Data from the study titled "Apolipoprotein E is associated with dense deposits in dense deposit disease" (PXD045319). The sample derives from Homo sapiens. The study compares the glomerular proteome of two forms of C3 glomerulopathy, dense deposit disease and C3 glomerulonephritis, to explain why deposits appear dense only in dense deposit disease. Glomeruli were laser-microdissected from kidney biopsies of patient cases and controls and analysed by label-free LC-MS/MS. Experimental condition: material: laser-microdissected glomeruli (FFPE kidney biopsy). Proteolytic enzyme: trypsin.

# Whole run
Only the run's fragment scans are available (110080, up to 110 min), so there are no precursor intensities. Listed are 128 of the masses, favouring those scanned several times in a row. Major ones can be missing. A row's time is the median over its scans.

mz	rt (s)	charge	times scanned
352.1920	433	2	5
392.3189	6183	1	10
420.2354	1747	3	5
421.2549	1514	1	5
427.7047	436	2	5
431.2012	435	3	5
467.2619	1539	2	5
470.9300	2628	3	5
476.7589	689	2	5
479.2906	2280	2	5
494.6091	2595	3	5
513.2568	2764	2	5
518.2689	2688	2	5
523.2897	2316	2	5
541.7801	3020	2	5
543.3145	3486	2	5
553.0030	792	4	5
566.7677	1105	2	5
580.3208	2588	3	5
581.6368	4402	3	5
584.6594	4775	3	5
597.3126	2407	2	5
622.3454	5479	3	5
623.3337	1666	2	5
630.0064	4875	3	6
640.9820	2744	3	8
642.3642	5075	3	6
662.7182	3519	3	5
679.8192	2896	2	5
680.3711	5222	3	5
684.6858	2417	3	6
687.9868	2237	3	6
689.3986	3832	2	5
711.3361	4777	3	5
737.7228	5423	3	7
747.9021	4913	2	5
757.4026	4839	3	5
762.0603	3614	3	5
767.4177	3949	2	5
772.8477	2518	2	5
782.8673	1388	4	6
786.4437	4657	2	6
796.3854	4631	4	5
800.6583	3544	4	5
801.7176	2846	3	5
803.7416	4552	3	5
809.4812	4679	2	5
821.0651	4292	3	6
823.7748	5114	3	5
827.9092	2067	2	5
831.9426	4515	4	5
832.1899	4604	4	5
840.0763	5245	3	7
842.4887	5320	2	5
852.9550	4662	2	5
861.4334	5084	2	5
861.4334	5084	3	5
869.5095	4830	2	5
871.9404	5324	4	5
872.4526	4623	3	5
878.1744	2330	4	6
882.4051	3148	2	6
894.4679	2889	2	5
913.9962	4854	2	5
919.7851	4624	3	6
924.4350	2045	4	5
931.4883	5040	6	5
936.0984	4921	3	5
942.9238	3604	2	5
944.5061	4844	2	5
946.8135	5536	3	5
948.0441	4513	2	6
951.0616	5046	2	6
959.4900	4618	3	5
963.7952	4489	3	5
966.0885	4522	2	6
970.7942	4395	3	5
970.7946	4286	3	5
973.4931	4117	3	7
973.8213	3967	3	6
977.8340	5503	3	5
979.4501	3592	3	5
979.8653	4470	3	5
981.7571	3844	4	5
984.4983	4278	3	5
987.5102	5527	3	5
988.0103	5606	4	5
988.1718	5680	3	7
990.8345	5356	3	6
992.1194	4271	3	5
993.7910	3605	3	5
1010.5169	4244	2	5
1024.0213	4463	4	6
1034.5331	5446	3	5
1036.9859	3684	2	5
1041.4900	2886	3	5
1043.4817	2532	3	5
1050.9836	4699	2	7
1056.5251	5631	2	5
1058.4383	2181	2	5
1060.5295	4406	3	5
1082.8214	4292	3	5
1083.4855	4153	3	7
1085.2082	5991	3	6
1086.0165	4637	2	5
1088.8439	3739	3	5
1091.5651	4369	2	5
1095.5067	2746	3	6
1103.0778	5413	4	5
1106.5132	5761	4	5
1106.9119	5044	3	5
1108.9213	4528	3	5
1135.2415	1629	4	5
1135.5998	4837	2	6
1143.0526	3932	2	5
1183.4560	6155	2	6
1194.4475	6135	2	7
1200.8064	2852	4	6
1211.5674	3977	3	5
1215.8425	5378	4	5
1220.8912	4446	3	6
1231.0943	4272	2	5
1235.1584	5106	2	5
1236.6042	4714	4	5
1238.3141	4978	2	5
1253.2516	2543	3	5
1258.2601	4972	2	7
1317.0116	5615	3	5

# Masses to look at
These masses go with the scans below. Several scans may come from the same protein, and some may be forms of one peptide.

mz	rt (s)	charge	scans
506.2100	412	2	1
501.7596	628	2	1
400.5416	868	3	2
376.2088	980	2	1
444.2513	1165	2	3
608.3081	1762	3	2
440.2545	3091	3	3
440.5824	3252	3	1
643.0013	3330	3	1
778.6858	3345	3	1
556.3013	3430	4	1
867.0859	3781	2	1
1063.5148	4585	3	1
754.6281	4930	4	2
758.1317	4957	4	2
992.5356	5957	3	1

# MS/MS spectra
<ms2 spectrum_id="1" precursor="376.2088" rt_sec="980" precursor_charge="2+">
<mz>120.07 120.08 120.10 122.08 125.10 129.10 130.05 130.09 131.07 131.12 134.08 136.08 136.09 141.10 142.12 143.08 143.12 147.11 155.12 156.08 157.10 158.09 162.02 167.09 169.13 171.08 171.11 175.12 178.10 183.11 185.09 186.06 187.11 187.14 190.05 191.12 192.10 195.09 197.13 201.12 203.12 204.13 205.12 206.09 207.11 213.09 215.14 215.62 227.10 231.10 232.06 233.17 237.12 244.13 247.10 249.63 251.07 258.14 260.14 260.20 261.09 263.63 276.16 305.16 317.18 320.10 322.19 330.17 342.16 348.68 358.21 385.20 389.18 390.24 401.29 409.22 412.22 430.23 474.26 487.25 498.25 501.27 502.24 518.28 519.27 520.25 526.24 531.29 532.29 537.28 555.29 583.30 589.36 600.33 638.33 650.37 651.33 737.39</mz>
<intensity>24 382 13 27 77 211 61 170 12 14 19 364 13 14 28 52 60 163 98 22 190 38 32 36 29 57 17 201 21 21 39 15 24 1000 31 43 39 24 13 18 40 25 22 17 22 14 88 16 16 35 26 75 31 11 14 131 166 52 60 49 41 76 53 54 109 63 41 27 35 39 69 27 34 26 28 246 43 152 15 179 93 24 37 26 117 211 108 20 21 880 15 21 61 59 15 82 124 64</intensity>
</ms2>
Best hit: LHAPGEK
Confidence: moderate, 75%
Ion assignments:
- y(1)-H2O+, 129.10
- y(1)-NH3+, 130.09
- y(1)+, 147.11
- y(4)+, 430.23
- y(2)+, 276.16
- y(2)-H2O+, 258.14
- y(4)-H2O+, 412.22
- b(3)+, 322.19
- y(5)+, 501.27
- y(4)++, 215.62
- y(6)+, 638.33

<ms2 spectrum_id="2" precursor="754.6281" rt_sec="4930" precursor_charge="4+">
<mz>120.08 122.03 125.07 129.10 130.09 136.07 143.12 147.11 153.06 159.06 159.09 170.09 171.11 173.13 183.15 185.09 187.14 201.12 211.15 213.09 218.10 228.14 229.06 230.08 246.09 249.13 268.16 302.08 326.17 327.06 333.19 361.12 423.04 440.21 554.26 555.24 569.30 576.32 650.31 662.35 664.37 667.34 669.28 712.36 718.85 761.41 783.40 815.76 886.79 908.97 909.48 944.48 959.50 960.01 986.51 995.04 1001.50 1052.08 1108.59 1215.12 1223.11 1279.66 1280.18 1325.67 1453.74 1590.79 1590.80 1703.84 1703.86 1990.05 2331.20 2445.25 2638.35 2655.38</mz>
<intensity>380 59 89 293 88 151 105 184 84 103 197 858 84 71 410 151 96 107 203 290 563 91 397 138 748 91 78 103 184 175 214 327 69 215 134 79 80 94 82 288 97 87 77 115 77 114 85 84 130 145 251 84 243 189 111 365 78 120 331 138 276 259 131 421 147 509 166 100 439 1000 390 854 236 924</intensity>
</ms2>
Best hit: NMDPLNDNIATLLHQSSDKFVSELWK
Confidence: very high, 99%
Ion assignments:
- y(23)+, 2655.38
- y(21)+, 2445.25
- b(2)+, 246.09
- a(2)+, 218.10
- y(13)+, 1590.79
- y(14)+, 1703.86
- y(11)+, 1325.67
- PL-CO internal, 183.15
- b(2)-NH3+, 229.06
- y(20)+, 2331.20
- imm(F), 120.08
- y(17)++, 995.04
- y(19)++, 1108.59
- b(3)+, 361.12
- y(1)-H2O+, 129.10
- DP internal, 213.09
- y(5)+, 662.35
- y(21)++, 1223.11
- y(22)++, 1279.66
- y(15)++ M+1, 909.48
- y(16)++, 959.50
- y(23)-NH3+, 2638.35
- DPLN internal, 440.21
- y(2)+, 333.19
- PL internal, 211.15
- imm(W), 159.09
- DPL internal, 326.17
- y(1)+, 147.11
- DP-CO internal, 185.09
- y(12)+, 1453.74
- y(15)++, 908.97
- ND internal, 230.08
- PLNDN internal, 554.26
- y(6)+, 761.41
- y(17)-NH3++, 986.51
- LN internal, 228.14
- y(1)-NH3+, 130.09
- PLNDNI internal, 667.34
- y(21)+++, 815.76
- y(12)-NH3++, 718.85

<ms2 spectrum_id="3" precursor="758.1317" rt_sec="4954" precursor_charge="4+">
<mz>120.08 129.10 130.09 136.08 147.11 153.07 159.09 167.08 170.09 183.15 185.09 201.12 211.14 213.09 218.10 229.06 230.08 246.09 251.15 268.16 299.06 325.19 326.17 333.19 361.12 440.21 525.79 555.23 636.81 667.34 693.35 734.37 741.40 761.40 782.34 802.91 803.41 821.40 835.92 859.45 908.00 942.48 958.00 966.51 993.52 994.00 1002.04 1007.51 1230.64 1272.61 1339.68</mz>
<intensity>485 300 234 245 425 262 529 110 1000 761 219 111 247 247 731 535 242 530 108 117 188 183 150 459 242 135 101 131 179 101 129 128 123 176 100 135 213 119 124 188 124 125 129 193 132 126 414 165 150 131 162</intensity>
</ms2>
Best hit: NMDPLNDNIATLLHQSSDK(me)FVSELWK
Confidence: very low, 30%
Ion assignments:
- PL-CO internal, 183.15
- a(2)+, 218.10
- b(2)-NH3+, 229.06
- b(2)+, 246.09
- imm(W), 159.09
- imm(F), 120.08
- y(2)+, 333.19
- y(1)+, 147.11
- y(17)++, 1002.04
- y(1)-H2O+, 129.10
- DP internal, 213.09
- PL internal, 211.14
- b(3)+, 361.12
- ND internal, 230.08
- y(1)-NH3+, 130.09
- DP-CO internal, 185.09
- y(13)++ M+1, 803.41
- y(16)++, 966.51
- y(14)++, 859.45
- PLN internal, 325.19
- y(6)+, 761.40
- y(11)+, 1339.68
- DPL internal, 326.17
- DPLN internal, 440.21
- y(13)++, 802.91
- y(17)-NH3++, 993.52
- y(16)-NH3++, 958.00
- y(12)++, 734.37
- y(8)++, 525.79

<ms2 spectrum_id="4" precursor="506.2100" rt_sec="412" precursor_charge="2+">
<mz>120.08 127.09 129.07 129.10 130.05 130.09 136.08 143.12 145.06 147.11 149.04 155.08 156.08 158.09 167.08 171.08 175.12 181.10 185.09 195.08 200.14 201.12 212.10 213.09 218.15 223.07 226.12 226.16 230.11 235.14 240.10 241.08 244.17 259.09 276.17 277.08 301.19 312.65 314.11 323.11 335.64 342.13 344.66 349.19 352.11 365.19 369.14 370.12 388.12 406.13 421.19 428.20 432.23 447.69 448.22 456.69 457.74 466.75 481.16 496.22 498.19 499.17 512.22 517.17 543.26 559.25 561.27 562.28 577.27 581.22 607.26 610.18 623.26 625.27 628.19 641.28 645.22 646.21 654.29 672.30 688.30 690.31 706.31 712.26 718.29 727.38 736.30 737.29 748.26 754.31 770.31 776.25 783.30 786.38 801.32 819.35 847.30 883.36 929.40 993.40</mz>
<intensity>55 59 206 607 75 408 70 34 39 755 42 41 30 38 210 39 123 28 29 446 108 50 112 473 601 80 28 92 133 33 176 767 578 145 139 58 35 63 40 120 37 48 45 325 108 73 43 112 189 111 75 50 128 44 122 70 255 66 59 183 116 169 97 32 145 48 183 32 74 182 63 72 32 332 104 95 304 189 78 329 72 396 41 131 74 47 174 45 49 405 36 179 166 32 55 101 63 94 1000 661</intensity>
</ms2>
Best hit: QEEEM(ox)MAK
Confidence: very high, 98%
Ion assignments:
- b(2)-NH3+, 241.08
- y(1)+, 147.11
- y(1)-H2O+, 129.10
- y(2)+, 218.15
- y(1)-NH3+, 130.09
- y(6)+, 754.31
- y(6)-CH4SO+, 690.31
- y(5)+, 625.27
- y(3)+, 349.19
- b(5)-H2O+, 645.22
- b(5)-NH3+, 646.21
- EEM(ox)-H2O internal, 388.12
- y(4)+, 496.22
- y(5)-CH4SO+, 561.27
- b(2)-H2O+, 240.10
- y(6)-H2O+, 736.30
- b(4)-NH3+, 499.17
- a(2)+, 230.11
- b(4)-H2O+, 498.19
- b(3)-NH3+, 370.12
- EEM(ox) internal, 406.13
- y(2)-H2O+, 200.14
- y(7)-CH4SO+, 819.35
- y(7)+, 883.36
- b(7)-H2O+, 847.30
- y(5)-H2O+, 607.26
- y(2)-NH3+, 201.12
- b(3)-H2O+, 369.14

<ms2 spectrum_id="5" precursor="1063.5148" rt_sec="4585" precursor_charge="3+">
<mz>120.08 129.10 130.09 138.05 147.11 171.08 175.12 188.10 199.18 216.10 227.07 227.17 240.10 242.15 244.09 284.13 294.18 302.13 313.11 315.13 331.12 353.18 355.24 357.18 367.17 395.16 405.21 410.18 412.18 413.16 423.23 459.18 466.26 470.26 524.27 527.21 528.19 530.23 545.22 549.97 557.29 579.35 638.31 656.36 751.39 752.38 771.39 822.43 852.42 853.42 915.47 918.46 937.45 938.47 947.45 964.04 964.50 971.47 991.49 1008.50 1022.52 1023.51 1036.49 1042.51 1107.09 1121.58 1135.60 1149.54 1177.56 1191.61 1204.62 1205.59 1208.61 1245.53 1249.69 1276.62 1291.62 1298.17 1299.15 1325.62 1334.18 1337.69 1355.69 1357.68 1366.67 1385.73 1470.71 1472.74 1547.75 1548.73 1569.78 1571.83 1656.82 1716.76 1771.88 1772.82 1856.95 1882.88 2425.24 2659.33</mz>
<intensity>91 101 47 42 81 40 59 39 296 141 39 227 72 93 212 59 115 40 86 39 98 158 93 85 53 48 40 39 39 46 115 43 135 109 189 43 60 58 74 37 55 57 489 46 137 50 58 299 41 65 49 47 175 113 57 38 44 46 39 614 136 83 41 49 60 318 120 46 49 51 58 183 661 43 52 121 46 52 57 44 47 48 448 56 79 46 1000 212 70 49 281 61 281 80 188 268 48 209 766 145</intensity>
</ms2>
Best hit: NTDQASM(ox)PDNTAAQK(fo)VSHLLGINVTDFTR
Confidence: low, 50%
Other candidates: NTDQASM(ox)PDNT(fo)AAQKVSHLLGINVTDFTR, very low, 15%
Ion assignments for the leading candidate:
- y(22)+, 2425.24
- y(24)+, 2659.33
- b(2)+, 216.10
- y(9)+, 1022.52
- y(10)+, 1135.60
- y(3)+, 423.23
- b(3)+, 331.12
- imm(F), 120.08
- b(3)-H2O+, 313.11
- b(16)+, 1716.76
- y(14)+, 1571.83
- y(20)++, 1107.09
- y(1)+, 175.12
- b(5)+, 530.23
- y(22)-NH3++, 1204.62
- y(12)+, 1385.73
- b(4)+, 459.18
- y(7)+, 852.42
- a(2)+, 188.10
- y(17)++, 964.04

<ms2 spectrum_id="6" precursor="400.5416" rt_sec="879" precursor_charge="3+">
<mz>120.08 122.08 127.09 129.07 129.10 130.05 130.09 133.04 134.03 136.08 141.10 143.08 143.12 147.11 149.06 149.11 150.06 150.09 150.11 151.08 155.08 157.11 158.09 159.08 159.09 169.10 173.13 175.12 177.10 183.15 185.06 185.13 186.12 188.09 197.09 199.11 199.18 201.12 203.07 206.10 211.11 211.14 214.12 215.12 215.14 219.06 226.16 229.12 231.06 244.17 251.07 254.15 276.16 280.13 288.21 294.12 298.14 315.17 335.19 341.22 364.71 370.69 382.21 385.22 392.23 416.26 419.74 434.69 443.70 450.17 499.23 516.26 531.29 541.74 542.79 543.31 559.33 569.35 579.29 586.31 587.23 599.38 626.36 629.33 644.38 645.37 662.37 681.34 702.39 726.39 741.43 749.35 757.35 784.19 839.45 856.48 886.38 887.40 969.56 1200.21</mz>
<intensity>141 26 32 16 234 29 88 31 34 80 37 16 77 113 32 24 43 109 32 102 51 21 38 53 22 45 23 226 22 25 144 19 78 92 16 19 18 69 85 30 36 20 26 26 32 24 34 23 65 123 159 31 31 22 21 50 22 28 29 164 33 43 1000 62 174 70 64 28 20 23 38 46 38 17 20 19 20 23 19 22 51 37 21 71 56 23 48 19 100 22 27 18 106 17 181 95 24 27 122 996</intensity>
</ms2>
Best hit: DDIQK(me)MNPPK
Confidence: high, 85%
Ion assignments:
- y(1)-H2O+, 129.10
- y(7)-NH3+, 839.45
- y(3)+, 341.22
- y(2)+, 244.17
- y(8)+, 969.56
- y(1)+, 147.11
- y(7)+, 856.48
- y(1)-NH3+, 130.09
- a(2)+, 203.07
- b(2)+, 231.06
- y(2)-H2O+, 226.16
- y(6)++, 364.71
- y(9)++, 542.79

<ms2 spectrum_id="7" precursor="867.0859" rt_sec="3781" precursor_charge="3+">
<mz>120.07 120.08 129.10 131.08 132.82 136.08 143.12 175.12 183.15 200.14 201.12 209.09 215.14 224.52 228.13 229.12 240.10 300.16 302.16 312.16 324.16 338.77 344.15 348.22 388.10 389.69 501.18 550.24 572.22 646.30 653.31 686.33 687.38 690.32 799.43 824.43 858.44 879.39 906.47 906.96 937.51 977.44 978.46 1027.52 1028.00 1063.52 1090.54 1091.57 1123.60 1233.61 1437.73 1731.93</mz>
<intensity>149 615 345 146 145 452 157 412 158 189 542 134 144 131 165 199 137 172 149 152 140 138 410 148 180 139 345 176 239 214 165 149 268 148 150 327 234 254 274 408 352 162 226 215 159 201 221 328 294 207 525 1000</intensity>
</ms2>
Best hit: VEDMAELTC(cam)LNEASVLHNLK(fo)ER
Confidence: very low, 35%
Ion assignments:
- a(2)+, 201.12
- y(12)+, 1437.73
- y(1)+, 175.12
- b(3)+, 344.15
- y(7)+, 937.51
- y(6)+, 824.43
- y(9)+, 1123.60
- y(15)++, 906.47
- y(5)+, 687.38
- y(17)++, 1027.52
- b(2)+, 229.12

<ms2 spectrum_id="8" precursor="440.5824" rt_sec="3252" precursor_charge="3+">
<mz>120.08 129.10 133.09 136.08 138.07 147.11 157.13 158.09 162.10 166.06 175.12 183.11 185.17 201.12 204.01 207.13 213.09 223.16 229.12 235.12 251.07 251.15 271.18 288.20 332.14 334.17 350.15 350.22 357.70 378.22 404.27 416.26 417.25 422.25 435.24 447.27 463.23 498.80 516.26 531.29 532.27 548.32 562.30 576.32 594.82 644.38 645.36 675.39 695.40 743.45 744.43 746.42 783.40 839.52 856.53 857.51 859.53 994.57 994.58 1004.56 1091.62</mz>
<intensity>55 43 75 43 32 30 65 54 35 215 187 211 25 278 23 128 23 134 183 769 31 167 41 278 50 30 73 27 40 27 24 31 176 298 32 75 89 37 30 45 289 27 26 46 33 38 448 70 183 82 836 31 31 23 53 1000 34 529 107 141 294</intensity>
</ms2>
Best hit: LDPHLVLDQ(deam)LR
Confidence: very high, 99%
Ion assignments:
- y(7)+, 857.51
- y(6)+, 744.43
- PH internal, 235.12
- y(8)+, 994.57
- y(5)+, 645.36
- y(9)+, 1091.62
- y(4)+, 532.27
- a(2)+, 201.12
- y(2)+, 288.20
- y(1)+, 175.12
- b(2)+, 229.12
- y(3)+, 417.25
- HL internal, 251.15
- HL-CO internal, 223.16
- PH-CO internal, 207.13
- b(4)+, 463.23
- PHLV internal, 447.27
- DPH internal, 350.15
- y(1)-NH3+, 158.09
- b(5)+, 576.32
- y(2)-NH3+, 271.18
- y(10)-H2O++, 594.82
- a(5)+, 548.32
- HLV internal, 350.22
- DP internal, 213.09

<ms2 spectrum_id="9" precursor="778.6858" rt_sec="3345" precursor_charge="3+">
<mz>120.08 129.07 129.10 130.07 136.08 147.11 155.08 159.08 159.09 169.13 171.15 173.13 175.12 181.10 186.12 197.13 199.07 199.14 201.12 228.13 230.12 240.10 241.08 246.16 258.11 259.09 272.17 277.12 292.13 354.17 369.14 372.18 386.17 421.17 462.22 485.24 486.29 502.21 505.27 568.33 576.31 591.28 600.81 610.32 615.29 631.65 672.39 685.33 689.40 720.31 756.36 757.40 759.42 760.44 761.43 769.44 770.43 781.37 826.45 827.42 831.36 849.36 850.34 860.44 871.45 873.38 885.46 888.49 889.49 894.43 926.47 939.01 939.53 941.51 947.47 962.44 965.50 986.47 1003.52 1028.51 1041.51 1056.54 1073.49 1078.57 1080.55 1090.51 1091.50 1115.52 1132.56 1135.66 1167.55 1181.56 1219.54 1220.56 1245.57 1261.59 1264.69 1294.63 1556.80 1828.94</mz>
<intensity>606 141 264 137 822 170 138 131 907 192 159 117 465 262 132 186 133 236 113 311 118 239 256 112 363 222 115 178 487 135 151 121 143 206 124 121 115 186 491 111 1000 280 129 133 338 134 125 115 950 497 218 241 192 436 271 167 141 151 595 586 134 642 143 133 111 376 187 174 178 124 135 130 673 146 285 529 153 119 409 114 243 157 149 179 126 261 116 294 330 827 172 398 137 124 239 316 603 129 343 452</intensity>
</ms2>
Best hit: MQQNIQ(deam)ELEEQLEEEESAR
Confidence: high, 90%
Ion assignments:
- y(7)+, 849.36
- y(8)+, 962.44
- y(6)+, 720.31
- y(1)+, 175.12
- b(7)+, 873.38
- b(5)+, 615.29
- b(9)+, 1115.52
- y(5)+, 591.28
- y(9)+, 1090.51
- b(4)+, 502.21
- y(9)-NH3+, 1073.49
- y(10)+, 1219.54
- y(7)-H2O+, 831.36
- y(4)+, 462.22
- b(8)+, 986.47
- y(2)+, 246.16

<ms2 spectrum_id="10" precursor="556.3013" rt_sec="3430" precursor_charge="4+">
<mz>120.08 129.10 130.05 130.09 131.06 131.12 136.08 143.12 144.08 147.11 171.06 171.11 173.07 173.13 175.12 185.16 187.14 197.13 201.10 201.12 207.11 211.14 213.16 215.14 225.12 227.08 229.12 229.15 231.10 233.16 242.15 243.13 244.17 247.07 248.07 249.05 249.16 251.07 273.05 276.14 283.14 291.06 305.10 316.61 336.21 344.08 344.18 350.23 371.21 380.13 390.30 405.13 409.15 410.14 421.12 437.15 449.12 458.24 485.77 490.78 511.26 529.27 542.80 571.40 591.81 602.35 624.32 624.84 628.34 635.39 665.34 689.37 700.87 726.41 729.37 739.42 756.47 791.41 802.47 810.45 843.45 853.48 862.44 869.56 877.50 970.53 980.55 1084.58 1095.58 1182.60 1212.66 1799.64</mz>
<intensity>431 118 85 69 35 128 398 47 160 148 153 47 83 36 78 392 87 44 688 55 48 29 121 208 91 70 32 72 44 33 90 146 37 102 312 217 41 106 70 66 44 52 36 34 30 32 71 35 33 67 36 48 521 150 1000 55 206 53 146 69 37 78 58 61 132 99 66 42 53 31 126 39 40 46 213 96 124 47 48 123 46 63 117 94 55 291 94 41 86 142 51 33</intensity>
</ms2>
Best hit: TENTK(ac)KVIQYLAYVASSHK
Confidence: very low, 20%
Other candidates: TENTKK(ac)VIQYLAYVASSHK, very low, 15%
Ion assignments for the leading candidate:
- imm(Y), 136.08
- y(1)+, 147.11
- y(1)-H2O+, 129.10
- y(8)+, 862.44
- y(5)+, 529.27
- y(1)-NH3+, 130.09
- b(10)++, 624.32
- b(9)++, 542.80
- y(6)+, 628.34
- y(4)+, 458.24
- imm(K(ac)), 143.12
- y(7)+, 791.41
- b(7)+, 843.45
- b(2)+, 231.10
- b(9)+, 1084.58
- y(5)-H2O+, 511.26
- y(3)+, 371.21

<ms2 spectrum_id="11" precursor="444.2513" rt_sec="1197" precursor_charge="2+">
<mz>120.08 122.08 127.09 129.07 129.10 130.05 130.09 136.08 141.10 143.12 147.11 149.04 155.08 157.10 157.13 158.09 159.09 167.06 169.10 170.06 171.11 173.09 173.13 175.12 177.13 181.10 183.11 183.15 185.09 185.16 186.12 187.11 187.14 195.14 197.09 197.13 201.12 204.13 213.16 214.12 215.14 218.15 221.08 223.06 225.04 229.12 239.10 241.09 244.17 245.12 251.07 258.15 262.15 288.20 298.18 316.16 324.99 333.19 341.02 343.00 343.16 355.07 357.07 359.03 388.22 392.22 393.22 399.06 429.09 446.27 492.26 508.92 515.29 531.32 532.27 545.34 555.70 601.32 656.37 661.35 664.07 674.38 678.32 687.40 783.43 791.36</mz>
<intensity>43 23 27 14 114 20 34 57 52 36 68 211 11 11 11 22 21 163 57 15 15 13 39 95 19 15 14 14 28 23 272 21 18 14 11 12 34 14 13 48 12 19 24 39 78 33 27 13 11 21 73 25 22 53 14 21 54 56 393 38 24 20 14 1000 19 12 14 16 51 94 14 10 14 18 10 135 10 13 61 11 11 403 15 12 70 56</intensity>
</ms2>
Best hit: NVEVLASR
Confidence: very high, 99%
Ion assignments:
- y(6)+, 674.38
- a(2)+, 186.12
- y(5)+, 545.34
- y(1)+, 175.12
- y(4)+, 446.27
- y(6)-H2O+, 656.37
- y(3)+, 333.19
- b(2)+, 214.12
- b(3)+, 343.16
- y(2)+, 262.15
- y(1)-NH3+, 158.09
- y(3)-NH3+, 316.16
- y(2)-NH3+, 245.12
- b(2)-NH3+, 197.09

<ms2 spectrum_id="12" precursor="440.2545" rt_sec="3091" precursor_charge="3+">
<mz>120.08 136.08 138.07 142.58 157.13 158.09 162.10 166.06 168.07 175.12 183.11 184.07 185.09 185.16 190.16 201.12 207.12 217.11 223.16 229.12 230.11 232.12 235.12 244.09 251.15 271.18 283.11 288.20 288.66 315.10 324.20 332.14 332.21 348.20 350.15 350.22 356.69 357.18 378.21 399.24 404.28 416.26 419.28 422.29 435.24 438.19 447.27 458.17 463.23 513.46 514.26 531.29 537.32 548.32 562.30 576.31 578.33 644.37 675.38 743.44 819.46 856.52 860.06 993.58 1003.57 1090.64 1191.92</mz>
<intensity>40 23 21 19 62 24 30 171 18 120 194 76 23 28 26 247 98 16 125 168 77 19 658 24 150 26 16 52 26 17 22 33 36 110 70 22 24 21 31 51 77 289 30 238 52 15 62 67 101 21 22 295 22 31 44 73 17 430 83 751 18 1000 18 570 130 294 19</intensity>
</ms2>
Against scan 8, this peptide measures about 0.98 Da lighter. The peaks in common include scan 8's b(2)+, b(4)+, b(5)+, y(1)+ and y(2)+. Moved by the same mass: that scan's y(3)+ to 416.26, y(4)+ to 531.29, y(5)+ to 644.37, y(6)+ to 743.44, y(7)+ to 856.52.
Best hit: LDPHLVLDQLR
Confidence: very high, 99%
Ion assignments:
- y(7)+, 856.52
- y(6)+, 743.44
- PH internal, 235.12
- y(8)+, 993.58
- y(5)+, 644.37
- y(4)+, 531.29
- y(9)+, 1090.64
- y(3)+, 416.26
- a(2)+, 201.12
- b(2)+, 229.12
- HL internal, 251.15
- HL-CO internal, 223.16
- y(1)+, 175.12
- PHL internal, 348.20
- b(4)+, 463.23
- PH-CO internal, 207.12
- b(6)+, 675.38
- b(5)+, 576.31
- DPH internal, 350.15
- PHLV internal, 447.27
- a(4)+, 435.24
- y(2)+, 288.20
- y(3)-NH3+, 399.24
- a(5)+, 548.32
- y(2)-NH3+, 271.18
- b(5)++, 288.66
- DQ internal, 244.09
- y(1)-NH3+, 158.09
- y(4)-NH3+, 514.26
- HLV internal, 350.22
- b(4)++, 232.12

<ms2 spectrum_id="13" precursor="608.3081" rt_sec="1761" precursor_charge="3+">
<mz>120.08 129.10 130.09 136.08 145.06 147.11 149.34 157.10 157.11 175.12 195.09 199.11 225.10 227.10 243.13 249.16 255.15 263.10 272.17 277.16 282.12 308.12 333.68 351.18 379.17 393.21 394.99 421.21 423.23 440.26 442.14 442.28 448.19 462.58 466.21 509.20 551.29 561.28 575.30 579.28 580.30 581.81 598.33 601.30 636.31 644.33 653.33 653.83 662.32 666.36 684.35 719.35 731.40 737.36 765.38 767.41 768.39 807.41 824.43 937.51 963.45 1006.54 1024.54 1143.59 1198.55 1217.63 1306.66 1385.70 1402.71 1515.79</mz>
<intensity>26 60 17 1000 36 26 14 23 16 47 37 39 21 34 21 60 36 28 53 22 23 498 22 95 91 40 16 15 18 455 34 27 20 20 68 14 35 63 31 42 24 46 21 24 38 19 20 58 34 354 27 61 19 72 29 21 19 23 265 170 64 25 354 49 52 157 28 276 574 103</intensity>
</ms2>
Best hit: SGYIPSGHSLGTPEPAPR
Confidence: very high, 99%
Ion assignments:
- imm(Y), 136.08
- y(14)+, 1402.71
- b(3)+, 308.12
- y(4)+, 440.26
- y(6)+, 666.36
- y(10)+, 1024.54
- y(8)+, 824.43
- y(9)+, 937.51
- y(15)+, 1515.79
- PSGH internal, 379.17
- PSGHS internal, 466.21
- YI-CO internal, 249.16
- y(2)+, 272.17
- y(11)-H2O+, 1143.59
- y(1)+, 175.12
- b(12)++, 579.28
- a(4)+, 393.21
- TP internal, 199.11
- GH internal, 195.09
- b(2)+, 145.06
- y(2)-NH3+, 255.15
- PE internal, 227.10
- y(10)-H2O+, 1006.54
- y(12)-NH3++, 601.30
- SGH internal, 282.12
- y(6)++, 333.68
- YI internal, 277.16
- y(7)+, 767.41
- HS internal, 225.10
- y(13)++, 653.33
- y(13)-H2O++, 644.33
- y(4)-NH3+, 423.23
- b(4)+, 421.21

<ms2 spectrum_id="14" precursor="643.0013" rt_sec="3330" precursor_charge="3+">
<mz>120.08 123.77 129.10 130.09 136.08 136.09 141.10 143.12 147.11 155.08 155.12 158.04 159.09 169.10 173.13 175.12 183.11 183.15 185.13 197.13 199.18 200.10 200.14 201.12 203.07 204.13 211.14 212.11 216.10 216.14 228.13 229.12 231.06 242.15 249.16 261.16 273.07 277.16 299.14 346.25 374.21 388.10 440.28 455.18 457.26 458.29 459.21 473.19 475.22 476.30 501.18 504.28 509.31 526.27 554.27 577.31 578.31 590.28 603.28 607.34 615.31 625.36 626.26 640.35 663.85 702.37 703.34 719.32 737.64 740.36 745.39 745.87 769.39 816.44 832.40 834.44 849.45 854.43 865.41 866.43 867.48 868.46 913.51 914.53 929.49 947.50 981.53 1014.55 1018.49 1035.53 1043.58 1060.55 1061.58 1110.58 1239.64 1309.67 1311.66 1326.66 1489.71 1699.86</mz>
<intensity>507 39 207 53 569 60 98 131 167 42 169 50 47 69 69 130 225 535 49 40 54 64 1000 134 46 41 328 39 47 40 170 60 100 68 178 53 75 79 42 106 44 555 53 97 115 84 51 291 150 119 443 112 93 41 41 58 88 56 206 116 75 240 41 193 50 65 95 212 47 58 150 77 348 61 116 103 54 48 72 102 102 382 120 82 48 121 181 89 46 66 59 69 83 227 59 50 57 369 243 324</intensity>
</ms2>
Best hit: NLPIYSEEIVEMYK(me)GK
Confidence: high, 90%
Ion assignments:
- a(2)+, 200.14
- imm(Y), 136.08
- y(7)+, 868.46
- y(11)+, 1326.66
- y(6)+, 769.39
- y(14)+, 1699.86
- y(12)+, 1489.71
- y(9)+, 1110.58
- PIYSEE internal, 719.32
- y(1)-H2O+, 129.10
- y(5)+, 640.35
- y(8)+, 981.53
- b(2)+, 228.13
- y(1)+, 147.11
- y(3)+, 346.25
- y(4)+, 509.31
- y(10)+, 1239.64
- y(1)-NH3+, 130.09
- SEEI internal, 459.21
- y(11)++, 663.85
- PIY internal, 374.21
- y(2)+, 204.13

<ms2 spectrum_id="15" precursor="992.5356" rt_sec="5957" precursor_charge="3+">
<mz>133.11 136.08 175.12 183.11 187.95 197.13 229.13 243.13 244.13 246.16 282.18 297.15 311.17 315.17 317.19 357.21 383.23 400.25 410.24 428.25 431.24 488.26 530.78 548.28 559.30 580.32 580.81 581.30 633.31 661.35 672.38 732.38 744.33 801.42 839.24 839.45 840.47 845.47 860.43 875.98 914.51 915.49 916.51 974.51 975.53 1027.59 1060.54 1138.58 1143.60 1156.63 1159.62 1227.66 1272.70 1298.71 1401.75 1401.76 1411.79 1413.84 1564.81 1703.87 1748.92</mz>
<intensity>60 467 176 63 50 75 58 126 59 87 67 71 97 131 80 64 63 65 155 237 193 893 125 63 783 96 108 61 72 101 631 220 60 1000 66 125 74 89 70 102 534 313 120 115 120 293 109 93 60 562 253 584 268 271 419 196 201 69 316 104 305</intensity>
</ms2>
Best hit: ISVGAPVYMAAVIEYLAAEILELAGNAAR
Confidence: very high, 99%
Ion assignments:
- y(8)+, 801.42
- y(5)+, 488.26
- y(6)+, 559.30
- y(7)+, 672.38
- y(12)+, 1227.66
- y(11)+, 1156.63
- y(9)+, 914.51
- imm(Y), 136.08
- b(14)+, 1401.75
- b(15)+, 1564.81
- b(17)+, 1748.92
- y(10)+, 1027.59
- y(13)+, 1298.71
- b(13)+, 1272.70
- b(12)+, 1159.62
- b(5)+, 428.25
- y(14)+, 1411.79
- y(4)+, 431.24
- y(1)+, 175.12
- b(5)-H2O+, 410.24
- SVGA internal, 315.17
- IE internal, 243.13
- b(11)+, 1060.54
- y(16)+, 1703.87
- y(2)+, 246.16
- y(3)+, 317.19
- PV internal, 197.13
- PVYMAA internal, 633.31
- b(3)-H2O+, 282.18
- a(5)+, 400.25
- b(4)+, 357.21
- b(2)-H2O+, 183.11
- SVG internal, 244.13
- y(2)-NH3+, 229.13

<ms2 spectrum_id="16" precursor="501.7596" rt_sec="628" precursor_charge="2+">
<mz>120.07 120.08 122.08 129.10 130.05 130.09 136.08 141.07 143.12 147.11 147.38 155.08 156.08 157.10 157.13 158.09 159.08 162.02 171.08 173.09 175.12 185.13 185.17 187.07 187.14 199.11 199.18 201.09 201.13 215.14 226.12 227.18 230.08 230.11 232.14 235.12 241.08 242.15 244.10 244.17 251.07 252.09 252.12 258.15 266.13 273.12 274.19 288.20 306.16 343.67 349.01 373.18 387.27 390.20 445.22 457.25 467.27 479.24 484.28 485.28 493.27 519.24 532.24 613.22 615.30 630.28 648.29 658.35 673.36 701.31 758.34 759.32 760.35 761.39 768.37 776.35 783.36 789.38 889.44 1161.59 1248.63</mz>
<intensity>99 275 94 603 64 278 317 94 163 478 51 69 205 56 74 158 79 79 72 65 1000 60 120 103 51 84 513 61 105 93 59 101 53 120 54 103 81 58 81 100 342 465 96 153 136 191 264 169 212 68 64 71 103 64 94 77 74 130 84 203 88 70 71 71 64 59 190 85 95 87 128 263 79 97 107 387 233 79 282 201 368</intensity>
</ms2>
Best hit: LLQEENEK
Confidence: very high, 99%
Ion assignments:
- y(1)-H2O+, 129.10
- a(2)+, 199.18
- y(1)+, 147.11
- y(6)+, 776.35
- y(7)+, 889.44
- y(1)-NH3+, 130.09
- y(6)-NH3+, 759.32
- y(5)+, 648.29
- y(2)-H2O+, 258.15
- y(6)-H2O+, 758.34
- b(2)+, 227.18
- y(7)++, 445.22
- b(4)+, 484.28
- y(3)-NH3+, 373.18
- y(4)+, 519.24
- y(3)+, 390.20
- y(5)-H2O+, 630.28

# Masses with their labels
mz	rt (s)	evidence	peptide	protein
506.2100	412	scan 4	QEEEM(ox)MAK	MYH9
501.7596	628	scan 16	LLQEENEK	CGNL1
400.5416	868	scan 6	DDIQK(me)MNPPK	MYH9 (or a close relative)
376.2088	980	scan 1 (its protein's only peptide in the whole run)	LHAPGEK (uncertain)	PLEKHG6, if the peptide is right (rests on one peptide)
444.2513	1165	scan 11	NVEVLASR	CGNL1
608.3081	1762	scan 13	SGYIPSGHSLGTPEPAPR	TNS1
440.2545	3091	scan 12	LDPHLVLDQLR	MYH9 (or a close relative)
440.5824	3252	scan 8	LDPHLVLDQ(deam)LR	MYH9 (or a close relative)
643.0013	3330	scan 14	NLPIYSEEIVEMYK(me)GK	MYH9
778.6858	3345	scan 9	MQQNIQ(deam)ELEEQLEEEESAR	MYH9
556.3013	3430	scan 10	TENTK(ac)KVIQYLAYVASSHK (only a guess)	MYH9, if the peptide is right
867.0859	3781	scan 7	VEDMAELTC(cam)LNEASVLHNLK(fo)ER (only a guess)	MYH9, if the peptide is right
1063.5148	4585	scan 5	NTDQASM(ox)PDNTAAQK(fo)VSHLLGINVTDFTR (uncertain)	MYH9, if the peptide is right
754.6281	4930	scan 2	NMDPLNDNIATLLHQSSDKFVSELWK	MYH9
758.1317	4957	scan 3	NMDPLNDNIATLLHQSSDK(me)FVSELWK (only a guess)	MYH9, if the peptide is right
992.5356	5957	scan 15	ISVGAPVYMAAVIEYLAAEILELAGNAAR	MACROH2A2

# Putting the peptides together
- Scans 2, 4, 6, 8, 9, 12 and 14: 6 peptides of Myosin-9 (MYH9, P35579). These scans cover residues 70-79, 126-141, 588-613, 683-693, 843-850 and 941-959 of its 1960 residues. 2 of the peptides could also come from a close relative. Scans 3, 5, 7 and 10 may belong here too.
- Scans 11 and 16: 2 peptides of Cingulin-like protein 1 (CGNL1, Q0VF96). These scans cover residues 802-809 and 826-833 of its 1302 residues.